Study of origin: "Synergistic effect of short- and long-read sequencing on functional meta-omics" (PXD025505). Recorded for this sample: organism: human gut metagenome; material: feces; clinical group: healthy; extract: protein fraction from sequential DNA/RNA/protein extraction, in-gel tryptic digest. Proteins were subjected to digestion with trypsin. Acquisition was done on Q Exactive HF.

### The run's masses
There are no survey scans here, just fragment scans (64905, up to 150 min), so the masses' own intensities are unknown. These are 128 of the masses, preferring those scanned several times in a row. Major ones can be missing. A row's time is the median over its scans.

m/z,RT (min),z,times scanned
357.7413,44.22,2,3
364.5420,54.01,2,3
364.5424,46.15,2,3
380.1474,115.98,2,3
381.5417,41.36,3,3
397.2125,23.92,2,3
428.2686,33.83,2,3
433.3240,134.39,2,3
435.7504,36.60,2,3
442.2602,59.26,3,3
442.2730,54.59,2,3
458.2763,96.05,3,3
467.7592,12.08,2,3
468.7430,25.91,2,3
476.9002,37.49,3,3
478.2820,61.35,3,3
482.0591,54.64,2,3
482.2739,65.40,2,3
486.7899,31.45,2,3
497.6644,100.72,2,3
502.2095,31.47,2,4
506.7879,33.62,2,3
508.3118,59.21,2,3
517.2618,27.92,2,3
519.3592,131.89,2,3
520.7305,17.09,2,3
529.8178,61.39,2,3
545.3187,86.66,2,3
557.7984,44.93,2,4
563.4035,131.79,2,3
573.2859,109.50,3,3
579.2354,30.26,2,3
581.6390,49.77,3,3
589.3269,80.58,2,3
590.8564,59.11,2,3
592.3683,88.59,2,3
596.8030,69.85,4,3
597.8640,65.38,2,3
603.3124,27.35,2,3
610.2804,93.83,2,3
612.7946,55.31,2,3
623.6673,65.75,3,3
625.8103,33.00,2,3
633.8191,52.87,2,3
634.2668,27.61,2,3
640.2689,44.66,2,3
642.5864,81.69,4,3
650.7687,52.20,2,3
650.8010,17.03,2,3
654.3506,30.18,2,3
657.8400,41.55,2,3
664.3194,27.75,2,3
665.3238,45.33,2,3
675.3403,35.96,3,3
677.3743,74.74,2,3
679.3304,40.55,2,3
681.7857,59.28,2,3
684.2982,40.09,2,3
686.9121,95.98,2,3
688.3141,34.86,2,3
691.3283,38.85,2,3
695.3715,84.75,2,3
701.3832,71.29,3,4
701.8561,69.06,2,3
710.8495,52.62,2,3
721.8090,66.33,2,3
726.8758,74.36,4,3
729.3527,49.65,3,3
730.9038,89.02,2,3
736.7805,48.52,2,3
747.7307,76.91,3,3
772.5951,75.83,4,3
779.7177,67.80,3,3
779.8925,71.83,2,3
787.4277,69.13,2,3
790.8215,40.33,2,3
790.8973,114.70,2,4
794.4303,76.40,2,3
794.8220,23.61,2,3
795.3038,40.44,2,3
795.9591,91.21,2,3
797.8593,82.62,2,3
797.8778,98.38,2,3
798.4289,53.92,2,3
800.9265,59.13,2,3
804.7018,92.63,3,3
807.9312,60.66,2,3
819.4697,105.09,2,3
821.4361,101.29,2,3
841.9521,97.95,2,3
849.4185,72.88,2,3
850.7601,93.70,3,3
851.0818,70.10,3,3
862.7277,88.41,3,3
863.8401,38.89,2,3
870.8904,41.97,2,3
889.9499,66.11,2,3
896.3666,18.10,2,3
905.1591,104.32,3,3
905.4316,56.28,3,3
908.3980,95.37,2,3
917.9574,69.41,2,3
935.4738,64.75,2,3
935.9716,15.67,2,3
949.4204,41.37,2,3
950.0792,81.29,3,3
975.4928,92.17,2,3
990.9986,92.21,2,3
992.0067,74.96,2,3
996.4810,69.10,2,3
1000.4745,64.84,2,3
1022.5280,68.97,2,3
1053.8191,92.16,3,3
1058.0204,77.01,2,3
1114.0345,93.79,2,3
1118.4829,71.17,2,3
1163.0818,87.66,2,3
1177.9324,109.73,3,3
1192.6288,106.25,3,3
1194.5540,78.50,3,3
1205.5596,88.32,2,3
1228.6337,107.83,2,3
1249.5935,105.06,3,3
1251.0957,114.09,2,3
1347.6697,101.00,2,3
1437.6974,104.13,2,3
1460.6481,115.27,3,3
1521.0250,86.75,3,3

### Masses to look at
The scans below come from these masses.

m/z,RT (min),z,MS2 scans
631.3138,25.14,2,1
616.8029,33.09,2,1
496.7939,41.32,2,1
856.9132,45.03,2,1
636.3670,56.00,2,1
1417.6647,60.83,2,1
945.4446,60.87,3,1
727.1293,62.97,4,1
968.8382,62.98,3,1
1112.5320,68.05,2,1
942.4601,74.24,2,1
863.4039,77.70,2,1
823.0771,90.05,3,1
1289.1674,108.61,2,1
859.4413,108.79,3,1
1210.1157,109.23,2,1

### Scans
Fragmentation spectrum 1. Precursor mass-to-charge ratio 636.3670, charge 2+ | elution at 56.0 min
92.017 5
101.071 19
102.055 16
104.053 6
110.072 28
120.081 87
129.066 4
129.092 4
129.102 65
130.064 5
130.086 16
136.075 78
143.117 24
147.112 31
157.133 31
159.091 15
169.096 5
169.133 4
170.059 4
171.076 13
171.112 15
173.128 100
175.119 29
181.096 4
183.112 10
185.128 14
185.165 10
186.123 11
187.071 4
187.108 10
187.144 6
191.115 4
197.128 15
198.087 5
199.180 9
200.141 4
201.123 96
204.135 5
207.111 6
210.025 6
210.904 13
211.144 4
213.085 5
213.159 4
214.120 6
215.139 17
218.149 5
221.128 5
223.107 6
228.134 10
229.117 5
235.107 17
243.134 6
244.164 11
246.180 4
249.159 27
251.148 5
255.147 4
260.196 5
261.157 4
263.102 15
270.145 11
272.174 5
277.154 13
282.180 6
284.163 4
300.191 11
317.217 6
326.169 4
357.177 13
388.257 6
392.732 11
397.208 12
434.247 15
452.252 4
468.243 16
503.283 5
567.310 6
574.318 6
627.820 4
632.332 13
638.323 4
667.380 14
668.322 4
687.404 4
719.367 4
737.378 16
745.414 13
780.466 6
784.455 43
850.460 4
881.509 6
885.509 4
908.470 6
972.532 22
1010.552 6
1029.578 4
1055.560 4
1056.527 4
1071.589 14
Fragment matches: 147.112 y1, 218.149 y2, 317.217 y3, 388.257 y4, 503.283 y5, 574.318 y6, 687.404 y7, 784.455 y8, 392.732 y8++, 885.509 y9, 972.532 y10, 1071.589 y11, 201.123 b2, 300.191 b3, 129.102 y1-H2O, 130.086 y1-NH3, 200.141 y2-H2O, 434.247 y9-H2O++, 183.112 b2-H2O, 282.180 b3-H2O, 567.310 b6-H2O, 173.128 a2, 357.177 ADAV internal, 397.208 PLAD internal, 468.243 PLADA internal
Suggested sequence: SIVSTPLADAVAK - confident

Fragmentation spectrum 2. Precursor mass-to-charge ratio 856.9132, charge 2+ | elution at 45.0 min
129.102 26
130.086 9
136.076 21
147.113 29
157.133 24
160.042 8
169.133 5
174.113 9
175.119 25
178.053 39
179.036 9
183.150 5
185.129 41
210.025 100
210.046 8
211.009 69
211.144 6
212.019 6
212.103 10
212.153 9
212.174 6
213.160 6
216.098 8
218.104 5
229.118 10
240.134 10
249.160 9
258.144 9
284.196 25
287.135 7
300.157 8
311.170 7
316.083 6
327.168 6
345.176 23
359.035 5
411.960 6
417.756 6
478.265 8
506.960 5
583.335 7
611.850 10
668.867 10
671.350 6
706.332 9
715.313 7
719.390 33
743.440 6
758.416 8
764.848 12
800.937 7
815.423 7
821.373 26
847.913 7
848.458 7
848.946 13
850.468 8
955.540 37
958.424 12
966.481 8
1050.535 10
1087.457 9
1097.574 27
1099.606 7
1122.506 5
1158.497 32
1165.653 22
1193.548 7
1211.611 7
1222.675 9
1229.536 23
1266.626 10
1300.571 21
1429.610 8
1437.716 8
Fragment matches: 147.113 y1, 706.332 y6, 821.373 y7, 958.424 y8, 1087.457 y9, 1158.497 y10, 1229.536 y11, 1300.571 y12, 1429.610 y13, 715.313 y13++, 764.848 y14++, 185.129 b2, 284.196 b3, 1193.548 b12, 129.102 y1-H2O, 130.086 y1-NH3, 258.144 y2-H2O, 157.133 a2, 847.913 prec-H2O++
Suggested sequence: ALVEAAAEHDEGLMEK - confident

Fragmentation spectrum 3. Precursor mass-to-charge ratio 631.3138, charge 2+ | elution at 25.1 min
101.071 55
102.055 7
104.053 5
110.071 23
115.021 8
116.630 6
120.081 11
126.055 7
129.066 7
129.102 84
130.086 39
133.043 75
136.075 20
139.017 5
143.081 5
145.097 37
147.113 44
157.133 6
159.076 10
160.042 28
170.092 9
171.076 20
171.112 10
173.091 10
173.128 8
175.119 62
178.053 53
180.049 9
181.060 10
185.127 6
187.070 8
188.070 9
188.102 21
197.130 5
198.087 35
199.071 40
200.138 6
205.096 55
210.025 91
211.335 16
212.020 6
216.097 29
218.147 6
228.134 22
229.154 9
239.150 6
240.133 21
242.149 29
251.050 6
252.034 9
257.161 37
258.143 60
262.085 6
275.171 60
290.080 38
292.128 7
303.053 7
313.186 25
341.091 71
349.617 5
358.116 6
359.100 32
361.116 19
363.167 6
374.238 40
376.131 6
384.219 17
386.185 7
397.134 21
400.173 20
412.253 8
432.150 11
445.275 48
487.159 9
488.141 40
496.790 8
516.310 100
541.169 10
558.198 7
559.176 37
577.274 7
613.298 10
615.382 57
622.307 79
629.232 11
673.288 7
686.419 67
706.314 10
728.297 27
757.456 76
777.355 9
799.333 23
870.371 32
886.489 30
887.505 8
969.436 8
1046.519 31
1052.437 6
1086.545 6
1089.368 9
Fragment matches: 147.113 y1, 275.171 y2, 374.238 y3, 445.275 y4, 516.310 y5, 615.382 y6, 686.419 y7, 757.456 y8, 886.489 y9, 1046.519 y10, 216.097 b2, 376.131 b3, 129.102 y1-H2O, 130.086 y1-NH3, 257.161 y2-H2O, 258.143 y2-NH3, 198.087 b2-H2O, 199.071 b2-NH3, 358.116 b3-H2O, 359.100 b3-NH3, 487.159 b4-H2O, 488.141 b4-NH3, 558.198 b5-H2O, 559.176 b5-NH3, 629.232 b6-H2O, 728.297 b7-H2O, 799.333 b8-H2O, 870.371 b9-H2O, 969.436 b10-H2O, 101.071 a1, 188.102 a2, 622.307 prec-H2O++, 143.081 AA internal, 171.112 AV internal, 200.138 VQ-CO internal, 228.134 VQ internal, 242.149 AAV internal, 262.085 C[Carbamidomethyl]E-CO internal, 290.080 C[Carbamidomethyl]E internal, 313.186 AAVA internal, 361.116 C[Carbamidomethyl]EA internal, 102.055 imm(E), 133.043 imm(C(cam))
Suggested sequence: QSC[Carbamidomethyl]EAAVAAVQK - confident

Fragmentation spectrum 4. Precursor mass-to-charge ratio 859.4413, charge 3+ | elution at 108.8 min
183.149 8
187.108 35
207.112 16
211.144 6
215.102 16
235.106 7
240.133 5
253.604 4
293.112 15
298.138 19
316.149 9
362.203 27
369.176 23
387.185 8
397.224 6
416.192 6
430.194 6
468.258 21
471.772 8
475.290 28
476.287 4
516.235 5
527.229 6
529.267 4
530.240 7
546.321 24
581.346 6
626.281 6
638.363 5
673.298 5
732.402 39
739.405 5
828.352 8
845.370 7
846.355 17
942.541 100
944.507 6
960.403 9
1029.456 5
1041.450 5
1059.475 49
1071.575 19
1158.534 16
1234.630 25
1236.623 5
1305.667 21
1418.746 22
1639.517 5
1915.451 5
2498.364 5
Fragment matches: 362.203 y4, 475.290 y5, 546.321 y6, 732.402 y7, 942.541 y9, 471.772 y9++, 1071.575 y10, 1234.630 y11, 1305.667 y12, 1418.746 y13, 215.102 b2, 316.149 b3, 387.185 b4, 516.235 b5, 846.355 b8, 960.403 b9, 1059.475 b10, 1158.534 b11, 298.138 b3-H2O, 369.176 b4-H2O, 626.281 b6-H2O, 828.352 b8-H2O, 1041.450 b10-H2O, 187.108 a2, 183.149 PI-CO internal, 207.112 AY-CO internal, 211.144 PI internal, 235.106 AY internal, 293.112 YE internal, 397.224 PIW internal, 416.192 MANV internal, 430.194 TAEQ internal, 468.258 PIWA internal, 638.363 PIWAIG internal
Suggested sequence: DVTAEQMANVVIAYEPIWAIGTGK - confident

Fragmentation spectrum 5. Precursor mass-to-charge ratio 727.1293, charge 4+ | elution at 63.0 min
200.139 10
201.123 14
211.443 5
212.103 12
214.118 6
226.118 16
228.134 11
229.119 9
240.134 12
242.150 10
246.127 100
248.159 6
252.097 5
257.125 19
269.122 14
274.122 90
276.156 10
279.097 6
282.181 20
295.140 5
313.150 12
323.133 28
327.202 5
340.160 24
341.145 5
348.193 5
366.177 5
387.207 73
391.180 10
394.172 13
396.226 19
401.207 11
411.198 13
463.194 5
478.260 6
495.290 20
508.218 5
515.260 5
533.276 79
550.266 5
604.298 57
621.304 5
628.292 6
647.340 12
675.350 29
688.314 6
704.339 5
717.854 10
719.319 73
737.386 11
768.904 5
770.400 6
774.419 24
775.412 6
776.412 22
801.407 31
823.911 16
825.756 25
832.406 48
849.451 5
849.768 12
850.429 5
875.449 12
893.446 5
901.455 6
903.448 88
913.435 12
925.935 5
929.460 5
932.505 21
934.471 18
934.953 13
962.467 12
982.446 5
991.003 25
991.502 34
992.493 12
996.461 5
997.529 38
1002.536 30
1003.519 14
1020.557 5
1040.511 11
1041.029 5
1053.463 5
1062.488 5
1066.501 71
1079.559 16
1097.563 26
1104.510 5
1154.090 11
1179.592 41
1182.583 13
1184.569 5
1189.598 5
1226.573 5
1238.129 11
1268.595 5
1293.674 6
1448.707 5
Fragment matches: 248.159 y2, 533.276 y5, 675.350 y7, 774.419 y8, 903.448 y9, 1002.536 y10, 1293.674 y12, 647.340 y12++, 768.904 y14++, 934.471 y17++, 991.003 y18++, 1097.563 y20++, 1154.090 y21++, 1189.598 y22++, 1238.129 y23++, 825.756 y23+++, 849.451 y24+++, 257.125 b3, 515.260 y5-H2O, 925.935 y17-NH3++, 340.160 b4-H2O, 341.145 b4-NH3, 411.198 b5-H2O, 992.493 b19-NH3++, 226.118 APG internal, 240.134 APA internal, 242.150 VAA internal, 282.181 PAI internal, 327.202 INV internal, 396.226 PAIN internal, 495.290 PAINV internal, 991.502 y18++ isotope
Suggested sequence: ANATAPAINVIESDKDYKVEVAAPGMTK via the M+2 peak - confident

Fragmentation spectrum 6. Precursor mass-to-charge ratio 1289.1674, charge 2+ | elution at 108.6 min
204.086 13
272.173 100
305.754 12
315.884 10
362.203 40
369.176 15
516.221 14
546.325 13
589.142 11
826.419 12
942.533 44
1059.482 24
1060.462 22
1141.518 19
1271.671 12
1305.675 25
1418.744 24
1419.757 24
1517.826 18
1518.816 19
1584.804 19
Fragment matches: 362.203 y4, 546.325 y6, 942.533 y9, 1305.675 y12, 1418.744 y13, 1517.826 y14, 516.221 b5, 1059.482 b10, 369.176 b4-H2O, 1141.518 b11-NH3, 1419.757 y13 isotope, 1518.816 y14 isotope
Suggested sequence: DVTAEQMANVVIAYEPIWAIGTGK via the M+1 peak - probable

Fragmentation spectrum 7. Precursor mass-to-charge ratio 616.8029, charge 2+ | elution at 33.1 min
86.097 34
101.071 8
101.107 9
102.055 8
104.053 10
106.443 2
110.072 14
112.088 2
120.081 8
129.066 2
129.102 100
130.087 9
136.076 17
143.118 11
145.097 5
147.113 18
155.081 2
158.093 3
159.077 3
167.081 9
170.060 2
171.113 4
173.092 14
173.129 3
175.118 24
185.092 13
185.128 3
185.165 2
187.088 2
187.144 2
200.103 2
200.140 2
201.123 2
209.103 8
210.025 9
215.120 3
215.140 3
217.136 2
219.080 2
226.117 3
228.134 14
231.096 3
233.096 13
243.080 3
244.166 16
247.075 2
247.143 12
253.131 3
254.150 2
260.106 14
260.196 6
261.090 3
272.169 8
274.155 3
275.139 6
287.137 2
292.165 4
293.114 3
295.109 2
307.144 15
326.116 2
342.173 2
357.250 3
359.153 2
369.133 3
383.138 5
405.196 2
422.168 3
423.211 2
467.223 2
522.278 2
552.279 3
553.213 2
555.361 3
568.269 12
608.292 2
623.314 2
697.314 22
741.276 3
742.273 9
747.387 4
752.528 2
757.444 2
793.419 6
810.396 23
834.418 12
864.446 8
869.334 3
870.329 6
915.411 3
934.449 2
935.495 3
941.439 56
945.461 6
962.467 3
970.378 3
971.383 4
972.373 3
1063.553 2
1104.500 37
Fragment matches: 175.118 y1, 467.223 y3, 568.269 y4, 697.314 y5, 810.396 y6, 941.439 y7, 1104.500 y8, 292.165 b2, 158.093 y1-NH3, 287.137 y2-NH3, 274.155 b2-H2O, 275.139 b2-NH3, 405.196 b3-H2O, 101.107 a1, 608.292 prec-NH3++, 86.097 imm(L/I), 102.055 imm(E), 104.053 imm(M), 112.088 imm(R-NH3), 136.076 imm(Y)
Suggested sequence: KYMIETYER - confident
Likely co-fragmented peptide: EMTGAGMMDC[Carbamidomethyl]K [z=2] - 147.113 y1, 261.090 b2, 307.144 y2, 422.168 y3, 553.213 y4, 869.334 y8, 970.378 y9

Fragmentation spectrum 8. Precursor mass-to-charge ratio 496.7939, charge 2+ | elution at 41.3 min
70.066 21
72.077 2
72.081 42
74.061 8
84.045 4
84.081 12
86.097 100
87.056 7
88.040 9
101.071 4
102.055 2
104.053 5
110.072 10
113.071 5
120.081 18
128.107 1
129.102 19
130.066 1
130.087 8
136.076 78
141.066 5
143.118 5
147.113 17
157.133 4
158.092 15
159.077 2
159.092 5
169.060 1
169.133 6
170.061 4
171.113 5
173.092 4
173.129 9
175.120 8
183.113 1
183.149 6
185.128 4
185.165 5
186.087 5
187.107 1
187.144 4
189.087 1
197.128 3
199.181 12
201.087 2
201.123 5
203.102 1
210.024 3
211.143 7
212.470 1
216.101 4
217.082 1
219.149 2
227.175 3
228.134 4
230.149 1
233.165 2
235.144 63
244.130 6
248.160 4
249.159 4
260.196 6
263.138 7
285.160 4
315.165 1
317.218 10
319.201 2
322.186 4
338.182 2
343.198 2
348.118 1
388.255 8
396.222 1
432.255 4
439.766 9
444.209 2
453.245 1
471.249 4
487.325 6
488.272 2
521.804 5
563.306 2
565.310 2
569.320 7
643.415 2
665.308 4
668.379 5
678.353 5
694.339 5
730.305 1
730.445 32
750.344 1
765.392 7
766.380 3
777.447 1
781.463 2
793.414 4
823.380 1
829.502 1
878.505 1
Fragment matches: 147.113 y1, 260.196 y2, 317.218 y3, 388.255 y4, 487.325 y5, 643.415 y7, 730.445 y8, 829.502 y9, 263.138 b2, 129.102 y1-H2O, 130.087 y1-NH3, 235.144 a2, 488.272 prec-NH3++, 143.118 VA-CO internal, 171.113 VA internal, 187.107 VS internal, 228.134 VAG internal, 244.130 VSG internal, 343.198 VSGV internal, 72.081 imm(V), 84.081 imm(K-NH3), 86.097 imm(L/I), 136.076 imm(Y)
Suggested sequence: YVSGVVAGLK - confident

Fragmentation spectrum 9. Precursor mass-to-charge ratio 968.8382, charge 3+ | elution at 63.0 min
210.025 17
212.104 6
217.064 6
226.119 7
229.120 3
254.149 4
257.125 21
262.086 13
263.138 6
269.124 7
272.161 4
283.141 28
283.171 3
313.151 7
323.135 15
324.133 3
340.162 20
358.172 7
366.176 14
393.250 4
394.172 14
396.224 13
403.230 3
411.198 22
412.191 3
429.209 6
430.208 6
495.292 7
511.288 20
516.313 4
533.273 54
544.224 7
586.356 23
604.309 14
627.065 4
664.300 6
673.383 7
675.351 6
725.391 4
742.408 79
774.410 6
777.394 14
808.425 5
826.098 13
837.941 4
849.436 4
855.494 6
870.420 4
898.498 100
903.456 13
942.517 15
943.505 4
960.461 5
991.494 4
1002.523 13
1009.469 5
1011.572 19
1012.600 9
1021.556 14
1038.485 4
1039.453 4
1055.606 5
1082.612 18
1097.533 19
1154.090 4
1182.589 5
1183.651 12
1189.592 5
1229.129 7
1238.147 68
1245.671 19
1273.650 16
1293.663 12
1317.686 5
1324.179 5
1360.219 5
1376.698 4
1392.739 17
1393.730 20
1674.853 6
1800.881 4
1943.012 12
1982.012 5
Fragment matches: 533.273 y5, 604.309 y6, 675.351 y7, 774.410 y8, 903.456 y9, 1002.523 y10, 1293.663 y12, 1154.090 y21++, 1238.147 y23++, 1273.650 y24++, 1324.179 y25++, 257.125 b3, 358.172 b4, 429.209 b5, 1229.129 y23-H2O++, 340.162 b4-H2O, 411.198 b5-H2O, 226.119 APG internal, 396.224 PAIN internal, 495.292 PAINV internal
Suggested sequence: ANATAPAINVIESDKDYKVEVAAPGMTK via the M+1 peak - probable

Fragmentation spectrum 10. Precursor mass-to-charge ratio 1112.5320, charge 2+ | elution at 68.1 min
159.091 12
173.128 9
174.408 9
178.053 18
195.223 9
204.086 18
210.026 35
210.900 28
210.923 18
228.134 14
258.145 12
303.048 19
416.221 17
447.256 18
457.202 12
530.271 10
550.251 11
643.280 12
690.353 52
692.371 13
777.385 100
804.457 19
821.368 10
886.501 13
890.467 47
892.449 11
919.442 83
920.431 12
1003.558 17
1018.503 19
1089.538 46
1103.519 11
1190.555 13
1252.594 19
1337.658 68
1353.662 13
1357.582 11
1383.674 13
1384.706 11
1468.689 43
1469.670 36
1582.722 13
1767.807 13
Fragment matches: nothing assigned
Suggested sequence: unknown

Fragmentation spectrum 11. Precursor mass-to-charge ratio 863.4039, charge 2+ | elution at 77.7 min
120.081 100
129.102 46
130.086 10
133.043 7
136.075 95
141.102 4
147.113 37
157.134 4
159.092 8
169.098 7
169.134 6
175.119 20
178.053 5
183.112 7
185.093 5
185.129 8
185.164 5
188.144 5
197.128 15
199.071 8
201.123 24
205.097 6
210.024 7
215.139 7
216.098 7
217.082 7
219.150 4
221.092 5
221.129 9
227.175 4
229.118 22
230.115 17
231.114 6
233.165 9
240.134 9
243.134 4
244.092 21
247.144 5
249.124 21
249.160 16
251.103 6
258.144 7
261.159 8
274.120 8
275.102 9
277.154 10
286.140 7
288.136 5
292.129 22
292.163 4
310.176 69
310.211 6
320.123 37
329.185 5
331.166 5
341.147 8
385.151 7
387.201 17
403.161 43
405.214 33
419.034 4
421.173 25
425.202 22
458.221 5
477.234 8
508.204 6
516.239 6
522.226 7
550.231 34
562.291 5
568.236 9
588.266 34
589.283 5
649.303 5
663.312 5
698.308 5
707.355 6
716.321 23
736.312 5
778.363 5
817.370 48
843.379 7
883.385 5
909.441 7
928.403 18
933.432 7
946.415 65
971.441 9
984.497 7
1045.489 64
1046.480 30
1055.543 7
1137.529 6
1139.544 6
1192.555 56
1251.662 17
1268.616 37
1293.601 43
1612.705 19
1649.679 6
Fragment matches: 147.113 y1, 310.176 y2, 425.202 y3, 588.266 y4, 716.321 y5, 817.370 y6, 946.415 y7, 1045.489 y8, 1192.555 y9, 1293.601 y10, 1612.705 y13, 229.118 b2, 286.140 b3, 909.441 b8, 129.102 y1-H2O, 130.086 y1-NH3, 292.163 y2-H2O, 698.308 y5-H2O, 928.403 y7-H2O, 516.239 b5-H2O, 663.312 b6-H2O, 201.123 a2, 258.144 a3, 205.097 GF internal, 219.150 FV-CO internal, 221.129 FT-CO internal, 230.115 TQ internal, 231.114 FT-H2O internal, 247.144 FV internal, 249.124 FT internal, 292.129 QY internal, 320.123 N[Deamidated]GF internal, 421.173 N[Deamidated]GFT internal, 458.221 VETQ internal, 477.234 TFVE internal, 508.204 TQYD internal, 120.081 imm(F), 136.075 imm(Y)
Suggested sequence: IN[Deamidated]GFTFVETQYDYK - confident

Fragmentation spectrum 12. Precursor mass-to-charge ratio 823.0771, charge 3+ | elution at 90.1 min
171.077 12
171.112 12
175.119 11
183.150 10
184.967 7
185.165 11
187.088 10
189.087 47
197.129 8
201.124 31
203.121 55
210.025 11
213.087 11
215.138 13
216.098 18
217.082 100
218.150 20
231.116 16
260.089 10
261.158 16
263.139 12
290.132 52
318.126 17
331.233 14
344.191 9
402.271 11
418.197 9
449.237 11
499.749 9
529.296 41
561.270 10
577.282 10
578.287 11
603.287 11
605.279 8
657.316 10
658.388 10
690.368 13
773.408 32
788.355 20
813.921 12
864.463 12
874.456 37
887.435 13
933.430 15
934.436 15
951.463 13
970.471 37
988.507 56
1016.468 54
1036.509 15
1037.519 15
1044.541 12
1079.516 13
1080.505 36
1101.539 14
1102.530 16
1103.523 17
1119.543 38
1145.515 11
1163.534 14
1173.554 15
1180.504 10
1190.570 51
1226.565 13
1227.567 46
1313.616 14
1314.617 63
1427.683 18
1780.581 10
Fragment matches: 218.150 y2, 331.233 y3, 402.271 y4, 658.388 y6, 773.408 y7, 874.456 y8, 988.507 y9, 1119.543 y10, 1190.570 y11, 231.116 b2, 603.287 b6, 788.355 b8, 887.435 b9, 1016.468 b10, 1163.534 b11, 201.124 y2-NH3, 1101.539 y10-H2O, 1102.530 y10-NH3, 1173.554 y11-NH3, 1145.515 b11-H2O, 203.121 a2, 260.089 SDG internal, 1103.523 y10-NH3 isotope
Suggested sequence: MVSDGLQGVEFIAMNTDQQALAK via the M+1 peak - confident

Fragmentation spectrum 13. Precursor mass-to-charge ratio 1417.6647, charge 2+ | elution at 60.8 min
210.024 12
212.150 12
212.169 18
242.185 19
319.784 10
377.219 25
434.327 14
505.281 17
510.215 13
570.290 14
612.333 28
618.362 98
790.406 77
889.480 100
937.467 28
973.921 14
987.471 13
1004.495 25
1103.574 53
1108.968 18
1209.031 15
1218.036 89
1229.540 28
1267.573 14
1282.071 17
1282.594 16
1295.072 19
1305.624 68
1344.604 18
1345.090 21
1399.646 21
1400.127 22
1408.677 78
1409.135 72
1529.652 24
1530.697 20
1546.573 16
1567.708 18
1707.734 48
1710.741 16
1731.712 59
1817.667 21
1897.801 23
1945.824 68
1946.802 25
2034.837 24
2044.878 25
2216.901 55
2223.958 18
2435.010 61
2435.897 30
Fragment matches: 377.219 y3, 505.281 y4, 618.362 y5, 790.406 y7, 889.480 y8, 1004.495 y9, 1103.574 y10, 1305.624 y12, 1567.708 y14, 1897.801 y17, 2435.010 y22, 1218.036 y22++, 1282.071 y23++, 612.333 b6, 937.467 b9, 1267.573 b12, 1529.652 b14, 1731.712 b16, 1945.824 b18, 2044.878 b19, 2216.901 b21, 1108.968 b21++, 1229.540 b23++, 1295.072 b24++, 1344.604 b25++, 987.471 y9-NH3, 1209.031 y22-H2O++, 1408.677 prec-H2O++, 1409.135 prec-NH3++, 242.185 LK internal
Suggested sequence: GTLKPDSTHSNEFDSDVDVGDLQMVK - confident

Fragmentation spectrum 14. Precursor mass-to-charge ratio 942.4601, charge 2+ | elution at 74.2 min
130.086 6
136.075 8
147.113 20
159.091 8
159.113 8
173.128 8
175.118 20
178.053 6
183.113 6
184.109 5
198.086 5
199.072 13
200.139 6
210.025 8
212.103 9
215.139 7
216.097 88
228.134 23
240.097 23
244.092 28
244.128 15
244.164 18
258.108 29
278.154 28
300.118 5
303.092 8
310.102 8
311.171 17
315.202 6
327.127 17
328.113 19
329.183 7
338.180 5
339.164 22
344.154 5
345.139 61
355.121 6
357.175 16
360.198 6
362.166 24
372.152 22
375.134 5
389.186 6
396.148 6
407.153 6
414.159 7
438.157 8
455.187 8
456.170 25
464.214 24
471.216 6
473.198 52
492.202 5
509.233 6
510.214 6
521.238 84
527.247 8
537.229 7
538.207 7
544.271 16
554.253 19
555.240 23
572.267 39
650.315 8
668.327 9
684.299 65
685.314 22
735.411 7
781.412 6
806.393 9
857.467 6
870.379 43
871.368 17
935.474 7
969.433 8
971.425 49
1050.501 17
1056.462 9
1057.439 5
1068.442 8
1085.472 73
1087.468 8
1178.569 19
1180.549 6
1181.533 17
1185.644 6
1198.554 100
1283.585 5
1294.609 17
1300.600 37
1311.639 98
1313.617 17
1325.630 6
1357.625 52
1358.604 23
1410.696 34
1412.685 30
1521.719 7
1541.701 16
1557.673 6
Fragment matches: 147.113 y1, 278.154 y2, 464.214 y4, 521.238 y5, 684.299 y6, 870.379 y7, 971.425 y8, 1085.472 y9, 1198.554 y10, 1311.639 y11, 1410.696 y12, 216.097 b2, 345.139 b3, 473.198 b4, 572.267 b5, 130.086 y1-NH3, 389.186 y3-H2O, 1068.442 y9-NH3, 1180.549 y10-H2O, 1181.533 y10-NH3, 1294.609 y11-NH3, 198.086 b2-H2O, 199.072 b2-NH3, 327.127 b3-H2O, 328.113 b3-NH3, 455.187 b4-H2O, 456.170 b4-NH3, 554.253 b5-H2O, 555.240 b5-NH3, 668.327 b6-NH3, 781.412 b7-NH3, 544.271 a5, 200.139 QV-CO internal, 228.134 QV internal, 240.097 EQ-H2O internal, 244.092 NE internal, 258.108 EQ internal, 311.171 LNT-H2O internal, 329.183 LNT internal, 339.164 EQV-H2O internal, 357.175 EQV internal, 372.152 NEQ internal, 375.134 GGEM internal, 407.153 YGGE internal, 471.216 NEQV internal, 136.075 imm(Y), 159.091 imm(W)
Suggested sequence: TNEQVILNTWYGGEMK via the M+1 peak - probable

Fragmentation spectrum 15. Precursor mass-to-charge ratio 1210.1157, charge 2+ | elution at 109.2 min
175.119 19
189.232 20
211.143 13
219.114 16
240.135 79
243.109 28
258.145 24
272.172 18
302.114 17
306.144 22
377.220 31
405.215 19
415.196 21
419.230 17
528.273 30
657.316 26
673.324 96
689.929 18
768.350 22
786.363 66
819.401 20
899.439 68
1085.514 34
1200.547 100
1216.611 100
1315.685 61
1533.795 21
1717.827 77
Fragment matches: 243.109 y2, 528.273 y5, 657.316 y6, 786.363 y7, 899.439 y8, 1085.514 y9, 1200.547 y10, 1717.827 y15, 768.350 y7-H2O, 240.135 VSA-H2O internal, 258.145 VSA internal, 302.114 DW internal, 306.144 SAF internal, 415.196 IDW internal
Suggested sequence: PTVFTRVSAFIDWIEETIASH - probable

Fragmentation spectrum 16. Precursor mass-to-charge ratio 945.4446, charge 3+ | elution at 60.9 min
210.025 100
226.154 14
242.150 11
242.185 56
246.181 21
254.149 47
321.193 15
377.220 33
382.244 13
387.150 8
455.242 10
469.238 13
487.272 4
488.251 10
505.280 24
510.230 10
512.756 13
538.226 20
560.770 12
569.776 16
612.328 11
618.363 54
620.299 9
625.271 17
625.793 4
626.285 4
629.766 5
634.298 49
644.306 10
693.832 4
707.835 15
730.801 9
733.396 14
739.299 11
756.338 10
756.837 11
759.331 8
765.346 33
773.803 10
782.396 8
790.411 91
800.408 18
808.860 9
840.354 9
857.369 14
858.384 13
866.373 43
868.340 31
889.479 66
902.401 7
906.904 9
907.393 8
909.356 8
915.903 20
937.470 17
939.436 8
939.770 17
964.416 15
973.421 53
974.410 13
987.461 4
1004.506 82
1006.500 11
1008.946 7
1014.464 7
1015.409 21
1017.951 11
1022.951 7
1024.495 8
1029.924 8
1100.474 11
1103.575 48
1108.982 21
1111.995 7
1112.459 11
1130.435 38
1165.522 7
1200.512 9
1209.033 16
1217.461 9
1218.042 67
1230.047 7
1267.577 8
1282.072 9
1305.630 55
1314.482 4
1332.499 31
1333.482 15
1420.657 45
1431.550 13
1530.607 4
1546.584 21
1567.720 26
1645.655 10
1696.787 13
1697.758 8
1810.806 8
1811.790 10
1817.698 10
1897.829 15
The same neutral mass as scan 13, in a different charge state and at about the same time. Recurring here: that scan's y8, y9, y10, y12, y14, y17, y22++ and y23++.
Fragment matches: 246.181 y2, 377.220 y3, 505.280 y4, 618.363 y5, 733.396 y6, 790.411 y7, 889.479 y8, 1004.506 y9, 1103.575 y10, 1305.630 y12, 1420.657 y13, 1567.720 y14, 1810.806 y16, 1897.829 y17, 1017.951 y18++, 1111.995 y20++, 1218.042 y22++, 1282.072 y23++, 612.328 b6, 800.408 b8, 937.470 b9, 469.238 b9++, 1024.495 b10, 512.756 b10++, 569.776 b11++, 1267.577 b12, 634.298 b12++, 707.835 b13++, 765.346 b14++, 808.860 b15++, 866.373 b16++, 915.903 b17++, 973.421 b18++, 1022.951 b19++, 1108.982 b21++, 1165.522 b22++, 488.251 y4-NH3, 1008.946 y18-H2O++, 1209.033 y22-H2O++, 254.149 b3-H2O, 382.244 b4-H2O, 782.396 b8-H2O, 1006.500 b10-H2O, 560.770 b11-H2O++, 756.338 b14-H2O++, 756.837 b14-NH3++, 857.369 b16-H2O++, 906.904 b17-H2O++, 907.393 b17-NH3++, 964.416 b18-H2O++, 1100.474 b21-NH3++, 939.436 prec-H2O+++, 939.770 prec-NH3+++, 226.154 KP internal, 242.150 LQ internal, 242.185 LK internal, 387.150 DVGD internal, 538.226 PDSTH internal
Suggested sequence: GTLKPDSTHSNEFDSDVDVGDLQMVK - confident

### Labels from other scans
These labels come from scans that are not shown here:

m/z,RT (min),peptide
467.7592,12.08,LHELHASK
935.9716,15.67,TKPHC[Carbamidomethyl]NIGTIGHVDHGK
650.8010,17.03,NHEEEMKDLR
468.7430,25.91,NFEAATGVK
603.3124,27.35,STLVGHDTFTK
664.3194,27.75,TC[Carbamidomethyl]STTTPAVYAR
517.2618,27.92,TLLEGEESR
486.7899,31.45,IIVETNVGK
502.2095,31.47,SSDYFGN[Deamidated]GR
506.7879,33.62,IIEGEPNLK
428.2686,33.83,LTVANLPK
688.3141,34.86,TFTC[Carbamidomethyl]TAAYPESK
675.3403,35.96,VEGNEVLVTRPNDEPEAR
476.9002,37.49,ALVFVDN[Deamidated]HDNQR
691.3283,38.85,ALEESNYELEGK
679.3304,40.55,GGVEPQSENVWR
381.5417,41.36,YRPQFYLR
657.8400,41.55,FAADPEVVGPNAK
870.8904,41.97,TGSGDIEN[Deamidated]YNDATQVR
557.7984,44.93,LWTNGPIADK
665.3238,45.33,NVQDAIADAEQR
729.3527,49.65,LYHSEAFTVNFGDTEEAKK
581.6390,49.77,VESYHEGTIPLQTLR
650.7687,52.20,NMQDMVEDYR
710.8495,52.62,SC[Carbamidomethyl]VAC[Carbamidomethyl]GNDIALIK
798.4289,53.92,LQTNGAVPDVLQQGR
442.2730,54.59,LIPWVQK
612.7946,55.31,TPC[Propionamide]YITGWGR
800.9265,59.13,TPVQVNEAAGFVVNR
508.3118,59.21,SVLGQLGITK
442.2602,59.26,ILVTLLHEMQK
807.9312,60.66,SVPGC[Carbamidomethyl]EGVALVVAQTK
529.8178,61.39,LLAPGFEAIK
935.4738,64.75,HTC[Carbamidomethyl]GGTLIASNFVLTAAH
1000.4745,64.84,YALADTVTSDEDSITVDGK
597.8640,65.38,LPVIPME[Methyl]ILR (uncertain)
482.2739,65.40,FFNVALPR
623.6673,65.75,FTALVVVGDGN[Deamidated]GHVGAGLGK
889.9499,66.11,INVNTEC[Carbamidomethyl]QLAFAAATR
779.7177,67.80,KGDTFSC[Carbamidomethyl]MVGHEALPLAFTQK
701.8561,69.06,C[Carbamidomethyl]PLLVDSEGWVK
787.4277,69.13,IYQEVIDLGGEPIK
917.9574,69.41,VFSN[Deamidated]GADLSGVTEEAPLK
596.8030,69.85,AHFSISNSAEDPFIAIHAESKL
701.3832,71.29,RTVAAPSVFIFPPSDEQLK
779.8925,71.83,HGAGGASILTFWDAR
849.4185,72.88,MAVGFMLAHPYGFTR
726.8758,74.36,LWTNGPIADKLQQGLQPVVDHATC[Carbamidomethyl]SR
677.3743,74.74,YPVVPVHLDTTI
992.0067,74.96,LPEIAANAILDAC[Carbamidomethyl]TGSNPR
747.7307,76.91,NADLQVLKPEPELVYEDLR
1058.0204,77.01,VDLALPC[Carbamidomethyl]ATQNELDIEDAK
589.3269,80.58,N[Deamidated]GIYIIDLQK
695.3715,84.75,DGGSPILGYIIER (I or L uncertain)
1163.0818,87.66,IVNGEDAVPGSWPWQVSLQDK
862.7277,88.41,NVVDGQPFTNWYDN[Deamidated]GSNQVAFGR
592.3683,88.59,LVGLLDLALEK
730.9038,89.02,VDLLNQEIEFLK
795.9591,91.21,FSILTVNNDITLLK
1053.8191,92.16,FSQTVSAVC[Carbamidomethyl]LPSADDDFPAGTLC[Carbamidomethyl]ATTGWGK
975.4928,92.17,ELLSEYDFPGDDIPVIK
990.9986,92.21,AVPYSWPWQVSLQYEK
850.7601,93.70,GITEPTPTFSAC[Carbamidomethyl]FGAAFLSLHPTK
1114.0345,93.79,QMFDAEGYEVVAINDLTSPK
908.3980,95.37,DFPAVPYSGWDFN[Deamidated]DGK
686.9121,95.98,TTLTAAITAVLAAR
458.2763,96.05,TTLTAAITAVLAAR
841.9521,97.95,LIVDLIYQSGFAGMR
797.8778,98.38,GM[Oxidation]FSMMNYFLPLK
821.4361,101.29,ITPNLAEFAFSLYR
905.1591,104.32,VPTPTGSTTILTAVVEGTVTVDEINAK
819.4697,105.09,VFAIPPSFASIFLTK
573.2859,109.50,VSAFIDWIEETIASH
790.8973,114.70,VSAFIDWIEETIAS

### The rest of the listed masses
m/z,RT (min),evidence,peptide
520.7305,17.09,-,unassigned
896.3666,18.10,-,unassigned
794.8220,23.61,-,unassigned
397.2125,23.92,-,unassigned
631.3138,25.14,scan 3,QSC[Carbamidomethyl]EAAVAAVQK
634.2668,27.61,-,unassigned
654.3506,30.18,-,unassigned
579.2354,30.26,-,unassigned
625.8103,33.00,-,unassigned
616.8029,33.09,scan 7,KYMIETYER
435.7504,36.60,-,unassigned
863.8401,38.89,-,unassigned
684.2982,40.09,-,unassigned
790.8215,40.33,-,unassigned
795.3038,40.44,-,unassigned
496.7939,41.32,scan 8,YVSGVVAGLK
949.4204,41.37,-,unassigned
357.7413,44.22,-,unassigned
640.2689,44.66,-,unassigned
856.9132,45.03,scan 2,ALVEAAAEHDEGLMEK
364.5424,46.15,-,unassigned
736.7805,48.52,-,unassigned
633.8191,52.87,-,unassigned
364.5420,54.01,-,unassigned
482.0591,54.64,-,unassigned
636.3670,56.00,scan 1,SIVSTPLADAVAK
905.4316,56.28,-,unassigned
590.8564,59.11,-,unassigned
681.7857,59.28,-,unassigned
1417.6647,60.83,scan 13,GTLKPDSTHSNEFDSDVDVGDLQMVK
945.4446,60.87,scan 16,GTLKPDSTHSNEFDSDVDVGDLQMVK
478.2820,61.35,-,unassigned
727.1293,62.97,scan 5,ANATAPAINVIESDKDYKVEVAAPGMTK via the M+2 peak
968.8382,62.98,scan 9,ANATAPAINVIESDKDYKVEVAAPGMTK via the M+1 peak
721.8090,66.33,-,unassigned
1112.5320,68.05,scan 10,unassigned
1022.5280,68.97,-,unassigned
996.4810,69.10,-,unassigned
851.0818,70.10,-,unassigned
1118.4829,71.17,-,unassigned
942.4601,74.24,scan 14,TNEQVILNTWYGGEMK via the M+1 peak
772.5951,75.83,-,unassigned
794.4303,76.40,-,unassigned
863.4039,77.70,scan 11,IN[Deamidated]GFTFVETQYDYK
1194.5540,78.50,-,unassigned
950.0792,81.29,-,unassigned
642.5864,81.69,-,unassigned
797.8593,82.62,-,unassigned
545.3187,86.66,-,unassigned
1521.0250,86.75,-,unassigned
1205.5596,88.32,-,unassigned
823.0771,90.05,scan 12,MVSDGLQGVEFIAMNTDQQALAK via the M+1 peak
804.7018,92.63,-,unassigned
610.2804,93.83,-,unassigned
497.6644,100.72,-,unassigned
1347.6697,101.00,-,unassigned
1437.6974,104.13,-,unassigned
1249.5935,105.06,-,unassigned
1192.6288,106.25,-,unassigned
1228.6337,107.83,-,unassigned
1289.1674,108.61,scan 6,DVTAEQMANVVIAYEPIWAIGTGK via the M+1 peak
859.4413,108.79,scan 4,DVTAEQMANVVIAYEPIWAIGTGK
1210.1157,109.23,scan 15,PTVFTRVSAFIDWIEETIASH
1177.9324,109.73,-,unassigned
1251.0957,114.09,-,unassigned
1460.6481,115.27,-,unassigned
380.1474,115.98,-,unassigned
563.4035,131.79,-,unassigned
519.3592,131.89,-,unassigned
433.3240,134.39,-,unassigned